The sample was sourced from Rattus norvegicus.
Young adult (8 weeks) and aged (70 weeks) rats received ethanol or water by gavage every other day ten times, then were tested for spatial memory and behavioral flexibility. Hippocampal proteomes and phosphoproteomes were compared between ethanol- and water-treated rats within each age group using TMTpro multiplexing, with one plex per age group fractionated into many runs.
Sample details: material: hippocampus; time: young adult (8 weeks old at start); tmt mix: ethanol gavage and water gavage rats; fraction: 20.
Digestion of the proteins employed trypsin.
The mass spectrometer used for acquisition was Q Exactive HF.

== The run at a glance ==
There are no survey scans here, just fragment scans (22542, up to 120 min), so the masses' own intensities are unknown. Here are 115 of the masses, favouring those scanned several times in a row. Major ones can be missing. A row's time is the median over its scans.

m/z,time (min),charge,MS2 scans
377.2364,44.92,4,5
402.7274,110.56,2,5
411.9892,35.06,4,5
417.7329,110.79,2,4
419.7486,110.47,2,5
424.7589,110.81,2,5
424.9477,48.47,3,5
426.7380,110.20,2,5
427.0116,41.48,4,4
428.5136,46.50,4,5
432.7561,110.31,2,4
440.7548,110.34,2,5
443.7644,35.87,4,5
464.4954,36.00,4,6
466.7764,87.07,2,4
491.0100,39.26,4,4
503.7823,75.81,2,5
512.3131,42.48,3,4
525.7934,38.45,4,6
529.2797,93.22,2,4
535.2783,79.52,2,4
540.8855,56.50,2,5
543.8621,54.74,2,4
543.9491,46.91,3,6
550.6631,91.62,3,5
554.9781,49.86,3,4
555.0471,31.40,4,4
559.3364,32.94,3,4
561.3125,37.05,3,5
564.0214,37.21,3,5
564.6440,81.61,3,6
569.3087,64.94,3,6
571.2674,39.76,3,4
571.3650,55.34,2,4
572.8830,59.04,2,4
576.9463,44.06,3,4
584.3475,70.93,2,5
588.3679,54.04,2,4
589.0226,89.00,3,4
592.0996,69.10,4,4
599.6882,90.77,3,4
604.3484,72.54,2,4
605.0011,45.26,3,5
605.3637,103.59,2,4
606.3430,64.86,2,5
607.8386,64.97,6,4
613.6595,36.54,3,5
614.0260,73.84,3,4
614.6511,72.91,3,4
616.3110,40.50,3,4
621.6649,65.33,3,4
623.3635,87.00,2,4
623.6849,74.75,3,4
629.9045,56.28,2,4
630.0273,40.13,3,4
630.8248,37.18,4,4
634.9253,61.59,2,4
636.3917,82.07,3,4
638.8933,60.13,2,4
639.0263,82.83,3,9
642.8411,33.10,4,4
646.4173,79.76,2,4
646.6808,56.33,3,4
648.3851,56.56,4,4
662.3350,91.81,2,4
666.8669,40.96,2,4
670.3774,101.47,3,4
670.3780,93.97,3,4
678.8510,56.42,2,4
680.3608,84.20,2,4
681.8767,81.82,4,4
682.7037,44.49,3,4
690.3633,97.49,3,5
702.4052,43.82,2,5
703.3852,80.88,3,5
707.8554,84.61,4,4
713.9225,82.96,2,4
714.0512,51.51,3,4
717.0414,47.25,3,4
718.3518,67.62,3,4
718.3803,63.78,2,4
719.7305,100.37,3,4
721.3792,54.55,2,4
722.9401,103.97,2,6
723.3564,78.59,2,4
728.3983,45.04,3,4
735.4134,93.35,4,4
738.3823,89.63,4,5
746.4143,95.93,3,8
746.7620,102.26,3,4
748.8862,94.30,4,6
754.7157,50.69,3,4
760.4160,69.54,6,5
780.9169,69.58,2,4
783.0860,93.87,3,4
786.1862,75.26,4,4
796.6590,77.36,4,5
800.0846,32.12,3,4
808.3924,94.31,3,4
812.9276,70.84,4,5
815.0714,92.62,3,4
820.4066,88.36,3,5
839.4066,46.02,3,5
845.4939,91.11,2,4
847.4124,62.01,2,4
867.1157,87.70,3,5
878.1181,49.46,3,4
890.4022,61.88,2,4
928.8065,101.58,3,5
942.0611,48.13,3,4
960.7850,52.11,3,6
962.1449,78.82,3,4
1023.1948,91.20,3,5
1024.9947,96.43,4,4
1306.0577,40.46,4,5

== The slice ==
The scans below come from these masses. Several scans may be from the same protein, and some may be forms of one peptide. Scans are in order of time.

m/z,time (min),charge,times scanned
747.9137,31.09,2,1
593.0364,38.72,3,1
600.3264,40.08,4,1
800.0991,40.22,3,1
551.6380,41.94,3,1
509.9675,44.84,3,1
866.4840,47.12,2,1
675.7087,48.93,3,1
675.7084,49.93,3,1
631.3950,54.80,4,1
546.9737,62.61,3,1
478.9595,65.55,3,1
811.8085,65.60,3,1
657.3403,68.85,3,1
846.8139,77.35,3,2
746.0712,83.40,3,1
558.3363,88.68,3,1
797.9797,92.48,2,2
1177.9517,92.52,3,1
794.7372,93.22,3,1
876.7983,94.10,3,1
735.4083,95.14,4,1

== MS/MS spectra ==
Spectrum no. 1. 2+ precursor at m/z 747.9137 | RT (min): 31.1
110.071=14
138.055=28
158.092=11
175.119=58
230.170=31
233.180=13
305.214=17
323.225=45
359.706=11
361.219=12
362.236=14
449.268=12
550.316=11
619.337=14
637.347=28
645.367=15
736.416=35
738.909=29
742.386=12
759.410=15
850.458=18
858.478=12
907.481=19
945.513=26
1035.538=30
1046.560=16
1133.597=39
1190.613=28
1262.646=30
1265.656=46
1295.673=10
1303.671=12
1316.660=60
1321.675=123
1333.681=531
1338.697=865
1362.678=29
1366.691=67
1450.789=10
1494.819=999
Best match: [+304.2071]-GSTSVNGQVSVR (confidence 90%)
Source protein: Laminin subunit alpha-5 (Lama5, F1MAN8)
Ion assignments: y1-17 = 158.09, y1 = 175.12, intact tag = 305.21, y3 = 361.22, b1 = 362.24, b2 = 449.27, b3 = 550.32, b4-18 = 619.34, b4 = 637.35, y6 = 645.37, b5 = 736.42, parent-18^2 = 738.91, y7-17 = 742.39, y7 = 759.41, b6 = 850.46, y8 = 858.48, b7 = 907.48, y9 = 945.51, b8 = 1035.54, y10 = 1046.56, y11 = 1133.60, b11-17 = 1303.67, parent = 1494.82

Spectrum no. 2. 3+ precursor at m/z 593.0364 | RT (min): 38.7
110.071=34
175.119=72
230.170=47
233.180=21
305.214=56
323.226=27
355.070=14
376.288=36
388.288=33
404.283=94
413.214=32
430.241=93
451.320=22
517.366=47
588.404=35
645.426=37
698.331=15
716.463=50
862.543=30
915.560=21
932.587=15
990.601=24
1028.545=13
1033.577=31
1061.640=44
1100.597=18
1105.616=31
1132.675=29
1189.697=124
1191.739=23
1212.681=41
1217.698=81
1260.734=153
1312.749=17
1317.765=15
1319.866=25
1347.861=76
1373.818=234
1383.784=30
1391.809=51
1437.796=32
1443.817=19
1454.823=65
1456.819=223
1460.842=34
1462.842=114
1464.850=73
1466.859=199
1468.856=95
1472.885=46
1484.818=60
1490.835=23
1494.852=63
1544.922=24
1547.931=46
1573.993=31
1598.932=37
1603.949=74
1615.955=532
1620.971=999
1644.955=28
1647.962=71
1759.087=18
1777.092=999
Best match: [+304.2071]-VLAGAAQK[+304.2071]PASR (confidence 99%)
Source protein: Pyruvate dehydrogenase E1 component subunit alpha, somatic form, mitochondrial (Pdha1, P26284)
Ion assignments: y1 = 175.12, intact tag = 305.21, a1 = 376.29, b1 = 404.28, y4-17 = 413.21, y4 = 430.24, b2 = 517.37, b3 = 588.40, b4 = 645.43, b5 = 716.46, y5 = 862.54, b7 = 915.56, y6 = 990.60, y7 = 1061.64, y8 = 1132.68, y9 = 1189.70, y10 = 1260.73, a8 = 1319.87, b8 = 1347.86, y11 = 1373.82, parent = 1777.09

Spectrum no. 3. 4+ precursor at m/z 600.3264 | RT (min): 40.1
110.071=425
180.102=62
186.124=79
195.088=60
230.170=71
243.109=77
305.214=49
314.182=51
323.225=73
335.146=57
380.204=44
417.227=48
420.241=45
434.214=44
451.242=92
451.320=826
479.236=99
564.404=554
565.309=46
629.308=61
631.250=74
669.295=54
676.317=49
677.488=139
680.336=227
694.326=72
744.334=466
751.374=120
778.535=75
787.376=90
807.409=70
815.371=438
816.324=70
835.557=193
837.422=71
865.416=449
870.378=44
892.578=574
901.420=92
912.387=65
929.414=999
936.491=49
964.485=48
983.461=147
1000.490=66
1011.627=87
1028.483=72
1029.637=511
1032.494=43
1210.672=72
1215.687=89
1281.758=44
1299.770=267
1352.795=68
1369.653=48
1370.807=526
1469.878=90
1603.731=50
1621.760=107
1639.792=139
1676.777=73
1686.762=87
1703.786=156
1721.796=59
Best match: IM[+15.9949]RPDDANVAGNVHGGTILK[+304.2071] (confidence 98%)
Source protein: Cytosolic acyl coenzyme A thioester hydrolase (Acot7, Q64559)
Ion assignments: Imm-H = 110.07, int. HG = 195.09, int. AGN = 243.11, intact tag = 305.21, b3 = 417.23, y1 = 451.32, y2 = 564.40, b5-64 = 565.31, b5 = 629.31, y3 = 677.49, b6-64 = 680.34, b6 = 744.33, b7-64 = 751.37, y4 = 778.54, a7 = 787.38, b7 = 815.37, y5 = 835.56, b8-64 = 865.42, y6 = 892.58, a8 = 901.42, b8-17 = 912.39, b8 = 929.41, b9-64 = 964.49, a9 = 1000.49, y7-18 = 1011.63, b9 = 1028.48, y7 = 1029.64, y10-18 = 1281.76, y10 = 1299.77, y11-18 = 1352.80, b13 = 1369.65, y11 = 1370.81, y12 = 1469.88, b16-17 = 1603.73, b17-18 = 1703.79, b17 = 1721.80

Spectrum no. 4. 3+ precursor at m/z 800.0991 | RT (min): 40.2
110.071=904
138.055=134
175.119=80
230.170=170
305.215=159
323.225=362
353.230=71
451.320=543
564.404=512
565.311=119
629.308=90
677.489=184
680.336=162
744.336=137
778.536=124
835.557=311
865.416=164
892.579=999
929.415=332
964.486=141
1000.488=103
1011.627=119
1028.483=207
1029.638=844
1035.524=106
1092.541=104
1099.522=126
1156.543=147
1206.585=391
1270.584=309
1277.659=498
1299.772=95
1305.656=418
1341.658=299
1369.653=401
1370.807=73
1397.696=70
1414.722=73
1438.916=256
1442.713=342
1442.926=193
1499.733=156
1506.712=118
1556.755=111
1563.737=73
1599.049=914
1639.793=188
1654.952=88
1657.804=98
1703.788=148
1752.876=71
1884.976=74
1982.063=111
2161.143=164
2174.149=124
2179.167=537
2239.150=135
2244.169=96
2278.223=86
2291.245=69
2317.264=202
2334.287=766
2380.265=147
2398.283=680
Same neutral mass as scan 3, at another charge and at about the same time. Recurring here: that scan's y2, y3, y4, y5, y6, y7, y10 and y11.
Best match: IM[+15.9949]RPDDANVAGNVHGGTILK[+304.2071] (confidence 85%) or IMRP[+15.9949]DDANVAGNVHGGTILK[+304.2071] (confidence 15%)
Same sequence; the site is what is uncertain.
Source protein: Cytosolic acyl coenzyme A thioester hydrolase (Acot7, Q64559)
Ion assignments (top candidate): Imm-H = 110.07, intact tag = 305.22, b3-64 = 353.23, y1 = 451.32, y2 = 564.40, b5-64 = 565.31, b5 = 629.31, y3 = 677.49, b6-64 = 680.34, b6 = 744.34, y4 = 778.54, y5 = 835.56, b8-64 = 865.42, y6 = 892.58, b8 = 929.42, b9-64 = 964.49, a9 = 1000.49, y7-18 = 1011.63, b9 = 1028.48, y7 = 1029.64, b10-64 = 1035.52, b11-64 = 1092.54, b10 = 1099.52, b11 = 1156.54, b12-64 = 1206.59, b12 = 1270.58, y10 = 1299.77, b13-64 = 1305.66, a13 = 1341.66, b13 = 1369.65, y11 = 1370.81, b14-64 = 1442.71, b15-64 = 1499.73, b14 = 1506.71, b16-64 = 1556.76, b15 = 1563.74, y14 = 1654.95, b17-64 = 1657.80, b17-18 = 1703.79, y17 = 1982.06, parent = 2398.28

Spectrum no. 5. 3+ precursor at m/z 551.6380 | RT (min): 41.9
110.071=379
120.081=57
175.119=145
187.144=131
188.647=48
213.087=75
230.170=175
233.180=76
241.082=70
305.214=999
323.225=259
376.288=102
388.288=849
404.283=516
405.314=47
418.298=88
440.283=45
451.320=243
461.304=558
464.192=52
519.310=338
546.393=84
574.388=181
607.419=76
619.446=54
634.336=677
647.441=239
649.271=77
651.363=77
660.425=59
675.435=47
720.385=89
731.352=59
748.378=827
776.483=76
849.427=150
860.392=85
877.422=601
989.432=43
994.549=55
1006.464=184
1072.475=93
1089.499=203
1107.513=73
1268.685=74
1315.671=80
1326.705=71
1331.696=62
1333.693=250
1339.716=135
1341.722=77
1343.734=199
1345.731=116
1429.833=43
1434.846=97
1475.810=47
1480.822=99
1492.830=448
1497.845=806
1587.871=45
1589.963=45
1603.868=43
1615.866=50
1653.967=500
Best match: no peptide assigned

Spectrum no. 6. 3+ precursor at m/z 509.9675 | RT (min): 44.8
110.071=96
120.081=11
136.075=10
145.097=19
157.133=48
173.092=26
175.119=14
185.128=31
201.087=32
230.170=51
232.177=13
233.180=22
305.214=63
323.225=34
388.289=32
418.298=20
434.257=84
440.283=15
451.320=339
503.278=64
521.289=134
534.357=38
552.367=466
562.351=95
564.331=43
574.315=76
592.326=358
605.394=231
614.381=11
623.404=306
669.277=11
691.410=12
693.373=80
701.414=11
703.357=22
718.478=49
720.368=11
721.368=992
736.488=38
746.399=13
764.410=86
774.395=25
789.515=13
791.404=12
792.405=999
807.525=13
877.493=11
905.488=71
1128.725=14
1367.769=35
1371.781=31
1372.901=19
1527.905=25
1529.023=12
Best match: [+304.2071]-ESAEALATK[+304.2071] (confidence 99%)
Source protein: Shootin-1 (Shtn1, A0MZ67)
Ion assignments: int. AT-28 = 145.10, int. AL-28 = 157.13, int. AT = 173.09, int. AL = 185.13, int. AE = 201.09, intact tag = 305.21, b1 = 434.26, y1 = 451.32, b2-18 = 503.28, b2 = 521.29, y2-18 = 534.36, y2 = 552.37, a3 = 564.33, b3-18 = 574.32, b3 = 592.33, y3-18 = 605.39, y3 = 623.40, a4 = 693.37, b4-18 = 703.36, y4-18 = 718.48, b4 = 721.37, y4 = 736.49, a5 = 764.41, b5-18 = 774.40, y5-18 = 789.52, b5 = 792.41, y5 = 807.53, a6 = 877.49, b6 = 905.49

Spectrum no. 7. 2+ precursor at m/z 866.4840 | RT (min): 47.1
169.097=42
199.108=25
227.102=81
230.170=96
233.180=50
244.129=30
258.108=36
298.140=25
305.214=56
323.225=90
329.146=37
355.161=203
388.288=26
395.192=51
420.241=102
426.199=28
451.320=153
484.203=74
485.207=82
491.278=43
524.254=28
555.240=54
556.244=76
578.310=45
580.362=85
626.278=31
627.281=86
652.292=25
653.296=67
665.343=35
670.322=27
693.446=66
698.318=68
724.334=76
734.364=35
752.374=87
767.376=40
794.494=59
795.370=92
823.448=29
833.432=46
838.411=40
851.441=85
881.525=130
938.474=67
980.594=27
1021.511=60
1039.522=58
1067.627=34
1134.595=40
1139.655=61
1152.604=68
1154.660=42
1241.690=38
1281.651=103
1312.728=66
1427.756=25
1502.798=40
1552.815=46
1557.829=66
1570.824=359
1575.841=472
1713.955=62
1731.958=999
Best match: [+304.2071]-DASSSVSTLEK[+304.2071] (confidence 99%)
Source protein: Laminin subunit alpha-5 (Lama5, F1MAN8)
Ion assignments: intact tag = 305.21, b1 = 420.24, y1 = 451.32, b2 = 491.28, b3 = 578.31, y2 = 580.36, b4 = 665.34, y3 = 693.45, b5-18 = 734.36, b5 = 752.37, y4 = 794.49, a6 = 823.45, b6-18 = 833.43, b6 = 851.44, y5 = 881.53, b7 = 938.47, y6 = 980.59, b8-18 = 1021.51, b8 = 1039.52, y7 = 1067.63, b9-18 = 1134.60, b9 = 1152.60, y8 = 1154.66, y9 = 1241.69, b10 = 1281.65, y10 = 1312.73, parent = 1731.96

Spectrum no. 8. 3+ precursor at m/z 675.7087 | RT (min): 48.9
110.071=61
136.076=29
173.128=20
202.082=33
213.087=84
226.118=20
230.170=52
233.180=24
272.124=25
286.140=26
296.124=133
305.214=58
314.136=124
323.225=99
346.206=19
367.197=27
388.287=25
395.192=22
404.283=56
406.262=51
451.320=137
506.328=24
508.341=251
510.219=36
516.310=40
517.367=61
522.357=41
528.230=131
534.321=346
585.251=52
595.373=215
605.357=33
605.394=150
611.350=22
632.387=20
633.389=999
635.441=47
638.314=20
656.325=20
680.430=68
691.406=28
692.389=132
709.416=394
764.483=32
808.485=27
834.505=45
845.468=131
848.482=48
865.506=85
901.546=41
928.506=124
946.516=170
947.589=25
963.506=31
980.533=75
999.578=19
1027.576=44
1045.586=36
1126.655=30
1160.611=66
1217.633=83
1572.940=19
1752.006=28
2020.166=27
Best match: [+304.2071]-TQVPDTVN[+0.9840]GVNSGK[+304.2071] (confidence 99%)
Source protein: Ras-related protein Rab-27B (Rab27b, Q99P74)
Ion assignments: int. NS = 202.08, int. PD = 213.09, int. VN[+0.9840]G = 272.12, int. PDT-18 = 296.12, intact tag = 305.21, int. PDT = 314.14, y4-18^2 = 346.21, b1 = 406.26, y1 = 451.32, a2 = 506.33, y2 = 508.34, b2-18 = 516.31, int. PDTVN[+0.9840] = 528.23, b2 = 534.32, int. PDTVN[+0.9840]G = 585.25, y3 = 595.37, a3 = 605.39, b3 = 633.39, y4-18 = 691.41, y4-17 = 692.39, y4 = 709.42, y5 = 808.49, b5 = 845.47, y6-17 = 848.48, y6 = 865.51, b6-18 = 928.51, b6 = 946.52, y7-17 = 963.51, y7 = 980.53, b7-18 = 1027.58, b7 = 1045.59, b8 = 1160.61, b9 = 1217.63

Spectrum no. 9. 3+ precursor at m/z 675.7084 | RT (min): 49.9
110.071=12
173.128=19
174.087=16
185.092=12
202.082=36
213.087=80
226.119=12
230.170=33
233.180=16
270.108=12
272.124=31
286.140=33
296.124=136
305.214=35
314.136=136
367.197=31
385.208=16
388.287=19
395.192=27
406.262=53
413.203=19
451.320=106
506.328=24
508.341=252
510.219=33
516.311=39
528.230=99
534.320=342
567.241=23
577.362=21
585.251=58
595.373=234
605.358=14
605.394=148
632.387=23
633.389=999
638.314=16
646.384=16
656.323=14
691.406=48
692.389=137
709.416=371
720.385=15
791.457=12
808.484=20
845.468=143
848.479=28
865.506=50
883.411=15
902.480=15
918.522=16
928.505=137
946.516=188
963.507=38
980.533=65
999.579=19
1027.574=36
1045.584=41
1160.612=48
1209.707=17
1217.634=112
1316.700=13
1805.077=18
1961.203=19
The same precursor as scan 8. Recurring here: scan 8's b9, y1, y2, y3, y4, y5, y6 and y7.
Best match: [+304.2071]-TQVPDTVN[+0.9840]GVNSGK[+304.2071] (confidence 99%)
Source protein: Ras-related protein Rab-27B (Rab27b, Q99P74)
Ion assignments: int. NS-28 = 174.09, int. PD-28 = 185.09, int. NS = 202.08, int. PD = 213.09, int. VN[+0.9840]G = 272.12, int. PDT-18 = 296.12, intact tag = 305.21, int. PDT = 314.14, b1 = 406.26, int. VPDT = 413.20, y1 = 451.32, a2 = 506.33, y2 = 508.34, b2-18 = 516.31, int. PDTVN[+0.9840] = 528.23, b2 = 534.32, y3-18 = 577.36, int. PDTVN[+0.9840]G = 585.25, y3 = 595.37, a3 = 605.39, b3 = 633.39, y4-18 = 691.41, y4-17 = 692.39, y4 = 709.42, y5-17 = 791.46, y5 = 808.48, b5 = 845.47, y6-17 = 848.48, y6 = 865.51, a6 = 918.52, b6-18 = 928.51, b6 = 946.52, y7-17 = 963.51, y7 = 980.53, b7-18 = 1027.57, b7 = 1045.58, b8 = 1160.61, b9 = 1217.63, b10 = 1316.70

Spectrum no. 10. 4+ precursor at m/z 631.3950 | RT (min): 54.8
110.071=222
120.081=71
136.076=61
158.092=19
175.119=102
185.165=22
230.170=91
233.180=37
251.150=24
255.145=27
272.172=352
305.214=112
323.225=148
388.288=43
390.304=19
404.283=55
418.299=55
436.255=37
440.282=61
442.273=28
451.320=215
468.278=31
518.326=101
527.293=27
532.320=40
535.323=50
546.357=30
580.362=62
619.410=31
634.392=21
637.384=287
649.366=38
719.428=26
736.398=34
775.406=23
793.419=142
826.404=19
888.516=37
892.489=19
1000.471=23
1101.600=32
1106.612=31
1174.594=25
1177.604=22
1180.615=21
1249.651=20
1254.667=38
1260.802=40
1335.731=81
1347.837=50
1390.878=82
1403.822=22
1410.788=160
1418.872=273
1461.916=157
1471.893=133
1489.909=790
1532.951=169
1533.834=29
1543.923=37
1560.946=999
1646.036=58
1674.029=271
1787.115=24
Best match: [+304.2071]-K[+304.2071]RPNGVSAAALLVGEK[+304.2071] (confidence 99%)
Source protein: Similar to human chromosome 9 open reading frame 78 (C3h9orf78, D3ZKZ0)
Ion assignments: intact tag = 305.21, y1 = 451.32, y2 = 580.36, y3 = 637.38, y4-17 = 719.43, b6 = 1260.80, b7 = 1347.84, a8 = 1390.88, b8 = 1418.87, a9 = 1461.92, b9-18 = 1471.89, b9 = 1489.91, a10 = 1532.95, b10-17 = 1543.92, b10 = 1560.95, a11 = 1646.04, b11 = 1674.03, b12 = 1787.12

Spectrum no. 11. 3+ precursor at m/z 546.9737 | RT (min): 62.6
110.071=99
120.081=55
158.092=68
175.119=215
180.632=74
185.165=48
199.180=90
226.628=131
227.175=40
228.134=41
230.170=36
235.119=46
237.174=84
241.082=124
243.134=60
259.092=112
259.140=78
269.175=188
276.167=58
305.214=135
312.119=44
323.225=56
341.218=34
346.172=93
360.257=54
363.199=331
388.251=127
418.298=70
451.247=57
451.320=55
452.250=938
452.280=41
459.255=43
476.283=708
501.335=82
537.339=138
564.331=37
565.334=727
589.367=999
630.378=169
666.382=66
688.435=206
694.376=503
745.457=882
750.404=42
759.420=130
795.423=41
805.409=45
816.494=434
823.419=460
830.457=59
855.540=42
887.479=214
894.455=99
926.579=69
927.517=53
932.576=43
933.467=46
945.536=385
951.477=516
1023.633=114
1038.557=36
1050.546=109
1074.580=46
Best match: [+304.2071]-M[+15.9949]IEEAGVIISTR (confidence 99%)
Source protein: Cytosolic acyl coenzyme A thioester hydrolase (Acot7, Q64559)
Ion assignments: y1-17 = 158.09, y1 = 175.12, int. II-28 = 199.18, int. II = 227.18, int. AGV = 228.13, int. EE-18 = 241.08, int. IE = 243.13, int. EE = 259.09, y2-17 = 259.14, y2 = 276.17, intact tag = 305.21, int. AGVI = 341.22, y3-17 = 346.17, y3 = 363.20, b1 = 452.25, y4-17 = 459.26, y4 = 476.28, b2-64 = 501.34, a2 = 537.34, b2 = 565.33, y5 = 589.37, b3-64 = 630.38, a3 = 666.38, y6 = 688.44, b3 = 694.38, y7 = 745.46, b4-64 = 759.42, a4 = 795.42, b4-18 = 805.41, y8 = 816.49, b4 = 823.42, b5-64 = 830.46, b6-64 = 887.48, b5 = 894.46, y9-18 = 927.52, b6-18 = 933.47, y9 = 945.54, b6 = 951.48, b7 = 1050.55, y10 = 1074.58

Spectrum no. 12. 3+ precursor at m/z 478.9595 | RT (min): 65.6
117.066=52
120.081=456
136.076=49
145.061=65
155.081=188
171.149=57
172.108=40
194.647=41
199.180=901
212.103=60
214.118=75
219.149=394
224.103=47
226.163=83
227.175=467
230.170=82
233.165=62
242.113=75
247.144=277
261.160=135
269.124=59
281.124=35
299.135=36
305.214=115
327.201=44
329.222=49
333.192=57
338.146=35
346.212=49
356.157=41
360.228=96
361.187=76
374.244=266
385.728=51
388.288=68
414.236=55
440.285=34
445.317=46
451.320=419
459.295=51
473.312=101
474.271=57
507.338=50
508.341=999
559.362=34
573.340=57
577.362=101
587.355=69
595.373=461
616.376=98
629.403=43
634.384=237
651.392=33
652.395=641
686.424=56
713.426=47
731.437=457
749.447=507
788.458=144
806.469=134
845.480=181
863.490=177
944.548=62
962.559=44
Best match: IIFVVGGPGSGK[+304.2071] (confidence 99%)
Source protein: Adenylate kinase isoenzyme 1 (Ak1, P39069)
Ion assignments: int. GS-28 = 117.07, Imm-F = 120.08, int. GS = 145.06, int. GP = 155.08, a2 = 199.18, int. GGP = 212.10, int. VGG = 214.12, int. FV-28 = 219.15, int. PGS-18 = 224.10, y1^2 = 226.16, b2 = 227.18, int. IF-28 = 233.17, int. PGS = 242.11, int. FV = 247.14, int. IF = 261.16, int. GGPG = 269.12, int. GPGS = 299.14, intact tag = 305.21, int. FVV = 346.21, int. IFV = 360.23, b3 = 374.24, a4 = 445.32, y1 = 451.32, int. IFVV = 459.30, b4 = 473.31, y2 = 508.34, y3-18 = 577.36, y3 = 595.37, b6 = 629.40, y4-18 = 634.38, y4 = 652.40, b7 = 686.42, y5-18 = 731.44, y5 = 749.45, y6-18 = 788.46, y6 = 806.47, y7-18 = 845.48, y7 = 863.49, y8-18 = 944.55, y8 = 962.56

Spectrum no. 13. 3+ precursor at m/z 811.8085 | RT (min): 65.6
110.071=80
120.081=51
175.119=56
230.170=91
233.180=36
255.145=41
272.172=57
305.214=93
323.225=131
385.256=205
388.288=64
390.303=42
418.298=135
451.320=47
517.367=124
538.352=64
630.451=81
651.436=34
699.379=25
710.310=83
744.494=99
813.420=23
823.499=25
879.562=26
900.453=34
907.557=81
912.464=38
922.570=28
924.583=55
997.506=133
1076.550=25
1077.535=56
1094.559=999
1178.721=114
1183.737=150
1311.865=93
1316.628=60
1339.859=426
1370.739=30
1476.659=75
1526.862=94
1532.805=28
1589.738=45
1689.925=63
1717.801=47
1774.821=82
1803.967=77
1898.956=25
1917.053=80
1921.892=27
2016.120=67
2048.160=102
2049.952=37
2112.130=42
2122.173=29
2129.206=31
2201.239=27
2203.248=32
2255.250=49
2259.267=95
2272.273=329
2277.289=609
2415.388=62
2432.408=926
Best match: [+304.2071]-LVLNYK[+304.2071]PPSNAQDLPR (confidence 99%)
Source protein: Ubiquitin carboxyl-terminal hydrolase 25 (Usp25, A0A8I5ZPF8)
Ion assignments: y1 = 175.12, y2-17 = 255.15, y2 = 272.17, intact tag = 305.21, y3 = 385.26, a1 = 390.30, b1 = 418.30, b2 = 517.37, b3 = 630.45, y6 = 699.38, b4 = 744.49, y7 = 813.42, int. LNYK[+304.2071] = 823.50, a5 = 879.56, y8 = 900.45, b5 = 907.56, y9 = 997.51, y10-18 = 1076.55, y10-17 = 1077.54, y10 = 1094.56, a6 = 1311.87, b6 = 1339.86, y11 = 1526.86, y12 = 1689.93, y13 = 1803.97, y14 = 1917.05, y15 = 2016.12

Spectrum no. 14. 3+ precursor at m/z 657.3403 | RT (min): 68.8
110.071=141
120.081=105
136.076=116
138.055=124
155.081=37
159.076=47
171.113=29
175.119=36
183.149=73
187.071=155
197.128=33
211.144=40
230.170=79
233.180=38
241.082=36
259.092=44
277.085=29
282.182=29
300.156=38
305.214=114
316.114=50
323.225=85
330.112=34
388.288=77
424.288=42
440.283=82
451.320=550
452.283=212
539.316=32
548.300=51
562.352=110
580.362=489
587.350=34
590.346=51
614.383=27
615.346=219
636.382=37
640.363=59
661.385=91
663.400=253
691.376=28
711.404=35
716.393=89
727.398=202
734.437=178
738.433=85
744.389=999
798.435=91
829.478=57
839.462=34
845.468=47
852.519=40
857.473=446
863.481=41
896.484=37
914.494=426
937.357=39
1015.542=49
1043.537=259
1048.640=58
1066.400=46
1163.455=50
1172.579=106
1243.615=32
Best match: [+304.2071]-FYELGEEAM[+15.9949]EK[+304.2071] (confidence 99%)
Source protein: Potassium voltage-gated channel subfamily A member 1 (Kcna1, P10499)
Ion assignments: Imm-F = 120.08, Imm-Y = 136.08, int. GE-28 = 159.08, int. LG = 171.11, int. GE = 187.07, int. EE-18 = 241.08, int. EE = 259.09, int. M[+15.9949]E = 277.09, int. ELG = 300.16, intact tag = 305.21, int. GEE = 316.11, a1 = 424.29, y1 = 451.32, b1 = 452.28, y2-18 = 562.35, y2 = 580.36, a2 = 587.35, b2 = 615.35, y3-64 = 663.40, a3 = 716.39, y3 = 727.40, y4-64 = 734.44, b3 = 744.39, y4 = 798.44, a4 = 829.48, b4-18 = 839.46, b4 = 857.47, y5-64 = 863.48, b5-18 = 896.48, b5 = 914.49, a6 = 1015.54, b6 = 1043.54, b7 = 1172.58, b8 = 1243.62

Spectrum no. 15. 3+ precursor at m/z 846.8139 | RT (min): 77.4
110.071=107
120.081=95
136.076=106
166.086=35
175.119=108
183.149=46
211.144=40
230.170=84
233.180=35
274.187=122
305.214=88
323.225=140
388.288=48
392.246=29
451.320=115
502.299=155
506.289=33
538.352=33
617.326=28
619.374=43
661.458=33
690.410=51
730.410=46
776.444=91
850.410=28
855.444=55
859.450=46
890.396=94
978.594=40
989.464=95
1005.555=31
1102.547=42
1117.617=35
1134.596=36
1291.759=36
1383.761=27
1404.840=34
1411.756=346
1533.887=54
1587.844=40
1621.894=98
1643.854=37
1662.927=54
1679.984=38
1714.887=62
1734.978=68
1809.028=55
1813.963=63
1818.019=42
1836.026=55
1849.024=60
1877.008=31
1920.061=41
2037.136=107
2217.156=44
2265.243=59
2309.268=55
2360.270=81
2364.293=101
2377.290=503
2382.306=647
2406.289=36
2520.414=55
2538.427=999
Best match: [+304.2071]-SNLASVEELK[+304.2071]EIDVEVR (confidence 99%)
Source protein: Pyruvate dehydrogenase E1 component subunit alpha, somatic form, mitochondrial (Pdha1, P26284)
Ion assignments: y1 = 175.12, y2 = 274.19, intact tag = 305.21, b1 = 392.25, y4 = 502.30, b2 = 506.29, y5 = 617.33, b3 = 619.37, b4 = 690.41, y6 = 730.41, y7 = 859.45, b7 = 1005.56, b8 = 1134.60, y8 = 1291.76, y9 = 1404.84, y10 = 1533.89, y11 = 1662.93, b10 = 1679.98, b11 = 1809.03, y13 = 1849.02, y14 = 1920.06, b13 = 2037.14, b15 = 2265.24, parent = 2538.43

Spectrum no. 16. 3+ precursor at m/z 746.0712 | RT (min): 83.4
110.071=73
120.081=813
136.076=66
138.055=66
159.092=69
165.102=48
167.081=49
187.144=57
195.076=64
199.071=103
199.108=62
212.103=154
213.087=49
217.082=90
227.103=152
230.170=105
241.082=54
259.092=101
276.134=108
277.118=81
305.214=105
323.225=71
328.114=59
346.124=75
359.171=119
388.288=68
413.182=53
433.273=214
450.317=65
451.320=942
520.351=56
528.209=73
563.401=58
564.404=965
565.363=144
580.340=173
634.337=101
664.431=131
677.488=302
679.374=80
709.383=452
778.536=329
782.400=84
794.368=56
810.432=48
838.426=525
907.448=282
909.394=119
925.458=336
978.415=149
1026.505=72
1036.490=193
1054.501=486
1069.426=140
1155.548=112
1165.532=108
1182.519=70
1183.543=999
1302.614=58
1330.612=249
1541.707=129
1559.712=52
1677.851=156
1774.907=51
Best match: [+304.2071]-QFEESEEFQTLLK[+304.2071] (confidence 99%)
Source protein: BMP/retinoic acid-inducible neural-specific protein 2 (Brinp2, Q8K1M8)
Ion assignments: Imm-F = 120.08, int. ES-18 = 199.07, int. ES = 217.08, int. EE-18 = 241.08, int. EE = 259.09, int. FQ = 276.13, int. FE = 277.12, intact tag = 305.21, int. EES-18 = 328.11, int. EES = 346.12, b1 = 433.27, y1 = 451.32, y2 = 564.40, b2 = 580.34, y3 = 677.49, b3 = 709.38, y4 = 778.54, a4 = 810.43, b4 = 838.43, b5-18 = 907.45, b5 = 925.46, a6 = 1026.51, b6-18 = 1036.49, b6 = 1054.50, a7 = 1155.55, b7-18 = 1165.53, b7 = 1183.54, a8 = 1302.61, b8 = 1330.61, b10-18 = 1541.71, b10 = 1559.71
Apparently also in the isolation window: [+304.2071]-EEAC[+57.0215]DC[+57.0215]LFEIVNK[+304.2071], charge 3, m/z 745.71; its peaks: y2 = 565.36, b3 = 634.34, y3 = 664.43, b4 = 794.37, b5 = 909.39, b6 = 1069.43

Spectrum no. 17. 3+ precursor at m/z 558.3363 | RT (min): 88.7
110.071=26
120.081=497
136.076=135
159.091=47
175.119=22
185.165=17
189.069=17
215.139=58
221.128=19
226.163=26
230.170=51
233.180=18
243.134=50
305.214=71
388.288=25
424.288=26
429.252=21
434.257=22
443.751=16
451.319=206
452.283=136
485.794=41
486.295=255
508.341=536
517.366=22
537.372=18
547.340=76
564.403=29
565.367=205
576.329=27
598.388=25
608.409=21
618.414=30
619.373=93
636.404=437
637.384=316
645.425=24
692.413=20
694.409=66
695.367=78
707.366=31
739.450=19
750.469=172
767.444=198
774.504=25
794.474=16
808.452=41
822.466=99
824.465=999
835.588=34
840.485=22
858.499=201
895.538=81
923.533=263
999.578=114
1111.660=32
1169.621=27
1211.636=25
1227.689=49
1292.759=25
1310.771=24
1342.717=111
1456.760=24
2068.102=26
Best match: [+304.2071]-FLAMGVLEGK[+304.2071] (confidence 99%)
Source protein: Ubiquitin carboxyl-terminal hydrolase 25 (Usp25, A0A8I5ZPF8)
Ion assignments: Imm-F = 120.08, int. MG = 189.07, int. LE-28 = 215.14, y1^2 = 226.16, int. LE = 243.13, intact tag = 305.21, a1 = 424.29, y1 = 451.32, b1 = 452.28, y2 = 508.34, a2 = 537.37, b2 = 565.37, a3 = 608.41, y3-18 = 619.37, b3 = 636.40, y3 = 637.38, a4 = 739.45, y4 = 750.47, b4 = 767.44, b5 = 824.47, a6 = 895.54, b6 = 923.53

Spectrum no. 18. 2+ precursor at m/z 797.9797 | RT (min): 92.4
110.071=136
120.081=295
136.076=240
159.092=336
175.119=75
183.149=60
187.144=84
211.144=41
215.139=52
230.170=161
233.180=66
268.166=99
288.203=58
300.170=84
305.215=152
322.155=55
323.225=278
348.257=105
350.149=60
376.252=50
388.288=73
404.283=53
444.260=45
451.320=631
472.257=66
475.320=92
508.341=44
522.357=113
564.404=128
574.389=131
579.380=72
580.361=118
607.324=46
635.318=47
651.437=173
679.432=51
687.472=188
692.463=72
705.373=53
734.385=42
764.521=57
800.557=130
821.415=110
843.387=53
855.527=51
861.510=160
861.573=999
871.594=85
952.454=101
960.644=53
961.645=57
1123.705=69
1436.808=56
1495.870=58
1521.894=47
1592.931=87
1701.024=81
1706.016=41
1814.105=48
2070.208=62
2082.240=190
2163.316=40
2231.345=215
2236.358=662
Best match: ATLWYVPLSLK[+304.2071] (confidence 99%)
Source protein: Cytosolic acyl coenzyme A thioester hydrolase (Acot7, Q64559)
Ion assignments: Imm-Y = 136.08, Imm-W = 159.09, b3-18 = 268.17, intact tag = 305.22, a4 = 444.26, y1 = 451.32, b4 = 472.26, y2 = 564.40, a5 = 607.32, b5 = 635.32, y3 = 651.44, b6 = 734.39, y4 = 764.52, y5 = 861.57, y6 = 960.64, y6+i = 961.65, y7 = 1123.71

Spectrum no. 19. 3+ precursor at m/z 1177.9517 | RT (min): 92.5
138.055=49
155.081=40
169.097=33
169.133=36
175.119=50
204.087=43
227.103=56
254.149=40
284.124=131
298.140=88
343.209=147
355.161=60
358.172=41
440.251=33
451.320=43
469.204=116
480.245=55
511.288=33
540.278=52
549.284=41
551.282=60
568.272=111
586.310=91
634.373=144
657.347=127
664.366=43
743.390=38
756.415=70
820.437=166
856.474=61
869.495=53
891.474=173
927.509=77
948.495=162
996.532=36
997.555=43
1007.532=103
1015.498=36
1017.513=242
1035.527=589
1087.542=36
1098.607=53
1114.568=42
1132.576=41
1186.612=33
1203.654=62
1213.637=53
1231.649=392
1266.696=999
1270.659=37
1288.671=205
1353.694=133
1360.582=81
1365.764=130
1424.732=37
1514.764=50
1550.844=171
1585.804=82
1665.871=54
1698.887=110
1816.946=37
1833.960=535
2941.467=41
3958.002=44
Best match: [+304.2071]-TLDGEAGSPVGPEALPADGQVPATQLVAGWPAR (confidence 99%)
Source protein: Disabled homolog 2-interacting protein (Dab2ip, Q6P730)
Ion assignments: int. GP = 155.08, int. PA = 169.10, y1 = 175.12, int. PE = 227.10, int. PVG = 254.15, int. GPE = 284.12, int. PEA = 298.14, y3 = 343.21, int. GPEA = 355.16, int. PADGQ = 469.20, int. PVGPE = 480.25, int. PATQL = 511.29, int. PVGPEA = 551.28, int. PADGQV = 568.27, y5 = 586.31, b3 = 634.37, y6 = 657.35, y7 = 756.42, b5 = 820.44, y8 = 869.50, b6 = 891.47, b7 = 948.50, y9 = 997.56, a8 = 1007.53, b8-18 = 1017.51, b8 = 1035.53, y10 = 1098.61, b9-18 = 1114.57, b9 = 1132.58, a10 = 1203.65, b10-18 = 1213.64, b10 = 1231.65, y12 = 1266.70, b11-18 = 1270.66, b11 = 1288.67, y13 = 1365.76, b13 = 1514.76, y15 = 1550.84, b14 = 1585.80, y16 = 1665.87, b15 = 1698.89, y18-17 = 1816.95, y18 = 1833.96

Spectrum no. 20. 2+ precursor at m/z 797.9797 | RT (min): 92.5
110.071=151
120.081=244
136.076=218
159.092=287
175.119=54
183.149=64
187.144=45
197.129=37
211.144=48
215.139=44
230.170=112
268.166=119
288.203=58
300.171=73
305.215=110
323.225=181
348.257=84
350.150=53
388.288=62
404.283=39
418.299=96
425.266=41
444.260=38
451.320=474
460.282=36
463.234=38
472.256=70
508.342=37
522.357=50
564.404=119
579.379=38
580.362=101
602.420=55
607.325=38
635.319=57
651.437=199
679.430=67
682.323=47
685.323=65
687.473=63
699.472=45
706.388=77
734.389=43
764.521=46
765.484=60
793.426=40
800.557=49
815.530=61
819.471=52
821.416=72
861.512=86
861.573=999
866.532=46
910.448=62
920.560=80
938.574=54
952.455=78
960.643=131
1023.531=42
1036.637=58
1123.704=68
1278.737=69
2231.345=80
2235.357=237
The same precursor as scan 18 and at about the same time. Recurring here: scan 18's b6, y1, y2, y3, y4, y5, y6 and y7.
Best match: ATLWYVPLSLK[+304.2071] (confidence 99%)
Source protein: Cytosolic acyl coenzyme A thioester hydrolase (Acot7, Q64559)
Ion assignments: Imm-Y = 136.08, Imm-W = 159.09, int. PL-28 = 183.15, int. TL-28 = 187.14, int. VP = 197.13, int. PL = 211.14, int. TL = 215.14, b3-18 = 268.17, int. LW = 300.17, intact tag = 305.22, int. WY = 350.15, a4 = 444.26, y1 = 451.32, int. LWY = 463.23, b4 = 472.26, y2 = 564.40, a5 = 607.33, b5 = 635.32, y3 = 651.44, a6 = 706.39, b6 = 734.39, y4 = 764.52, y5 = 861.57, y6 = 960.64, y7 = 1123.70

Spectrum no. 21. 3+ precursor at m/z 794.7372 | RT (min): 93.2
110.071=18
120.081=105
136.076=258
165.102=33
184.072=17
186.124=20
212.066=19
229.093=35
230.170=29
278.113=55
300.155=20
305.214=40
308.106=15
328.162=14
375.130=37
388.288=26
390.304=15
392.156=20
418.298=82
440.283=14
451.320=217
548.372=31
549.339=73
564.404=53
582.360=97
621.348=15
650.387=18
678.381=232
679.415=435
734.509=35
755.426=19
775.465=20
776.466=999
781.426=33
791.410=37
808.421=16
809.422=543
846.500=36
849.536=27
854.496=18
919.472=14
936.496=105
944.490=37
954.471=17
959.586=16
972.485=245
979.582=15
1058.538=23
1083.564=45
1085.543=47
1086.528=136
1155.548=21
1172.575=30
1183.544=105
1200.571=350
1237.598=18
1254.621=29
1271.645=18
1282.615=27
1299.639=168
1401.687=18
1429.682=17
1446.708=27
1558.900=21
Best match: [+304.2071]-LMEMYNNVFC[+57.0215]PPMK[+304.2071] (confidence 99%)
Source protein: SLIT-ROBO Rho GTPase-activating protein 2 (Srgap2, D4A208)
Ion assignments: Imm-F = 120.08, Imm-Y = 136.08, int. NN = 229.09, int. YN = 278.11, intact tag = 305.21, int. FC[+57.0215] = 308.11, int. NNV = 328.16, a1 = 390.30, int. YNN = 392.16, b1 = 418.30, y1 = 451.32, b2 = 549.34, y2 = 582.36, a3 = 650.39, b3 = 678.38, y3 = 679.42, y4 = 776.47, a4 = 781.43, b4-18 = 791.41, b4 = 809.42, y5-17 = 919.47, y5 = 936.50, a5 = 944.49, b5-18 = 954.47, b5 = 972.49, a6 = 1058.54, y6 = 1083.56, b6 = 1086.53, a7 = 1172.58, b7-17 = 1183.54, b7 = 1200.57, a8 = 1271.65, b8-17 = 1282.62, b8 = 1299.64, b9-17 = 1429.68, b9 = 1446.71

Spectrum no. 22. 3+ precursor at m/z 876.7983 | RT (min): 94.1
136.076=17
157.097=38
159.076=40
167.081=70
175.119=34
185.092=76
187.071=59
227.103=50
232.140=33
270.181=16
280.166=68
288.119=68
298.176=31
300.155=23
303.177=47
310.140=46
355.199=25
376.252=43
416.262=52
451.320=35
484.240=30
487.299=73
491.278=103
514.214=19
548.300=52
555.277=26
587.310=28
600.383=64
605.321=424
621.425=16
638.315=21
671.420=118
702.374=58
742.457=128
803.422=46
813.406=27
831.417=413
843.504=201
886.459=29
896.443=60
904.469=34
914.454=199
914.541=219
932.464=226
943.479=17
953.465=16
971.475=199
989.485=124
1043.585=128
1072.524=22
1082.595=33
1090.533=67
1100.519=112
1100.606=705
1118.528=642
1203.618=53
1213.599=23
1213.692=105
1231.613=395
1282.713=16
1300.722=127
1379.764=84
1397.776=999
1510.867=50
Best match: [+304.2071]-ADGGPETGELPSIGEATAALALAGR (confidence 99%)
Source protein: Pleckstrin homology-like domain family B member 1 (Phldb1, Q63312)
Ion assignments: int. PS-28 = 157.10, int. TG = 159.08, int. PS-18 = 167.08, y1 = 175.12, int. PS = 185.09, int. GE = 187.07, int. PE = 227.10, y2 = 232.14, int. LPS-18 = 280.17, int. ETG = 288.12, int. LPS = 298.18, int. GEL = 300.16, y3 = 303.18, int. PSIG = 355.20, b1 = 376.25, y4 = 416.26, int. PSIGE = 484.24, y5 = 487.30, b2 = 491.28, int. PETGE = 514.21, b3 = 548.30, int. PSIGEA = 555.28, b4-18 = 587.31, y6 = 600.38, b4 = 605.32, y7 = 671.42, b5 = 702.37, y8 = 742.46, a6 = 803.42, b6-18 = 813.41, b6 = 831.42, y9 = 843.50, a7 = 904.47, b7-18 = 914.45, y10 = 914.54, b7 = 932.46, b8-18 = 971.48, b8 = 989.49, y11 = 1043.59, y12-18 = 1082.60, a9 = 1090.53, b9-18 = 1100.52, y12 = 1100.61, b9 = 1118.53, a10 = 1203.62, b10-18 = 1213.60, y13 = 1213.69, b10 = 1231.61, y14-18 = 1282.71, y14 = 1300.72, y15-18 = 1379.76, y15 = 1397.78, y16 = 1510.87

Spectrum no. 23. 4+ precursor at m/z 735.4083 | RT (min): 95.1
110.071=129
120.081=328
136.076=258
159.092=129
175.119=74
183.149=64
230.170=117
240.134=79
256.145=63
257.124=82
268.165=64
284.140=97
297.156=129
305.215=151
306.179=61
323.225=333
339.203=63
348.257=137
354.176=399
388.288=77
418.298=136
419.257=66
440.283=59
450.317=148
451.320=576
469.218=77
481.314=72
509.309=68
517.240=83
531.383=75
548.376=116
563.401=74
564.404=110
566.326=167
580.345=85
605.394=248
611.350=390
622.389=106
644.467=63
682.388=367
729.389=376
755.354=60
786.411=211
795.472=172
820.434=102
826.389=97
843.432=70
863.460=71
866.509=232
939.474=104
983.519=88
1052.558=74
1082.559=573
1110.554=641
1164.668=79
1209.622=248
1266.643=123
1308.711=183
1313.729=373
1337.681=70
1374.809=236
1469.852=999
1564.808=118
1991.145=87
Best match: [+304.2071]-NFYGGN[-17.0265]GIVGAQVPLGAGIALAC[+57.0215]K[+304.2071] (confidence 70%) or other (confidence 30%)
Source protein: Pyruvate dehydrogenase E1 component subunit alpha, somatic form, mitochondrial (Pdha1, P26284), if the peptide is right
Ion assignments: Imm-F = 120.08, Imm-Y = 136.08, int. GAQ = 257.12, int. PLG = 268.17, intact tag = 305.22, y2^2 = 306.18, int. PLGA = 339.20, b1 = 419.26, y1 = 451.32, int. PLGAGI = 509.31, b2 = 566.33, y2 = 611.35, y3 = 682.39, b3 = 729.39, b4 = 786.41, y4 = 795.47, b5 = 843.43, y5 = 866.51, a8 = 1082.56, b8 = 1110.55, y9 = 1164.67, b9 = 1209.62, b10 = 1266.64, b11 = 1337.68, y11 = 1374.81, b13 = 1564.81

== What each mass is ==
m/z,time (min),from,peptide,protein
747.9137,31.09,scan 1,[+304.2071]-GSTSVNGQVSVR,Lama5
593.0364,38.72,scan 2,[+304.2071]-VLAGAAQK[+304.2071]PASR,Pdha1
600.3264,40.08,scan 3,IM[+15.9949]RPDDANVAGNVHGGTILK[+304.2071],Acot7
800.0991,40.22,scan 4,IM[+15.9949]RPDDANVAGNVHGGTILK[+304.2071] (site uncertain),Acot7
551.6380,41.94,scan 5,unlabelled,-
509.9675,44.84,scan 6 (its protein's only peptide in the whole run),[+304.2071]-ESAEALATK[+304.2071],Shtn1 (rests on one peptide)
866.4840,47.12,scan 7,[+304.2071]-DASSSVSTLEK[+304.2071],Lama5
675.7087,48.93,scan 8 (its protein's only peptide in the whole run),[+304.2071]-TQVPDTVN[+0.9840]GVNSGK[+304.2071],Rab27b (rests on one peptide)
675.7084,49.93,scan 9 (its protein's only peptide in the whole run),[+304.2071]-TQVPDTVN[+0.9840]GVNSGK[+304.2071],Rab27b (rests on one peptide)
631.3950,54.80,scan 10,[+304.2071]-K[+304.2071]RPNGVSAAALLVGEK[+304.2071],C3h9orf78
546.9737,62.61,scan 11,[+304.2071]-M[+15.9949]IEEAGVIISTR,Acot7
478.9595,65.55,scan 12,IIFVVGGPGSGK[+304.2071],Ak1
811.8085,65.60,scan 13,[+304.2071]-LVLNYK[+304.2071]PPSNAQDLPR,Usp25
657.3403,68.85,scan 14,[+304.2071]-FYELGEEAM[+15.9949]EK[+304.2071],Kcna1
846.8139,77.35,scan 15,[+304.2071]-SNLASVEELK[+304.2071]EIDVEVR,Pdha1
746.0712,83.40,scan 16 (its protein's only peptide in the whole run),[+304.2071]-QFEESEEFQTLLK[+304.2071],Brinp2 (rests on one peptide)
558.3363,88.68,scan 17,[+304.2071]-FLAMGVLEGK[+304.2071],Usp25
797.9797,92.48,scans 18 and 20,ATLWYVPLSLK[+304.2071],Acot7
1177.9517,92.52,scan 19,[+304.2071]-TLDGEAGSPVGPEALPADGQVPATQLVAGWPAR,Dab2ip
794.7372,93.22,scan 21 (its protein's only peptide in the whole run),[+304.2071]-LMEMYNNVFC[+57.0215]PPMK[+304.2071],Srgap2 (rests on one peptide)
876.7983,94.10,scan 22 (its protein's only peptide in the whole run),[+304.2071]-ADGGPETGELPSIGEATAALALAGR,Phldb1 (rests on one peptide)
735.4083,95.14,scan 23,[+304.2071]-NFYGGN[-17.0265]GIVGAQVPLGAGIALAC[+57.0215]K[+304.2071] (uncertain),"Pdha1, if the peptide is right"

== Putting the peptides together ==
- Scans 1 and 7: 2 peptides of Laminin subunit alpha-5 (Lama5, F1MAN8). These scans cover residues 942-953 and 2676-2686 of its 3713 residues.
- Scans 2 and 15: 2 peptides of Pyruvate dehydrogenase E1 component subunit alpha, somatic form, mitochondrial (Pdha1, P26284). These scans cover residues 11-22 and 327-343 of its 390 residues. Scan 23 may belong here too.
- Scans 3, 4, 11, 18 and 20: 3 peptides of Cytosolic acyl coenzyme A thioester hydrolase (Acot7, Q64559). These scans cover residues 60-91 and 159-169 of its 381 residues.
- Scans 13 and 17: 2 peptides of Ubiquitin carboxyl-terminal hydrolase 25 (Usp25, A0A8I5ZPF8). These scans cover residues 197-212 and 304-313 of its 1125 residues.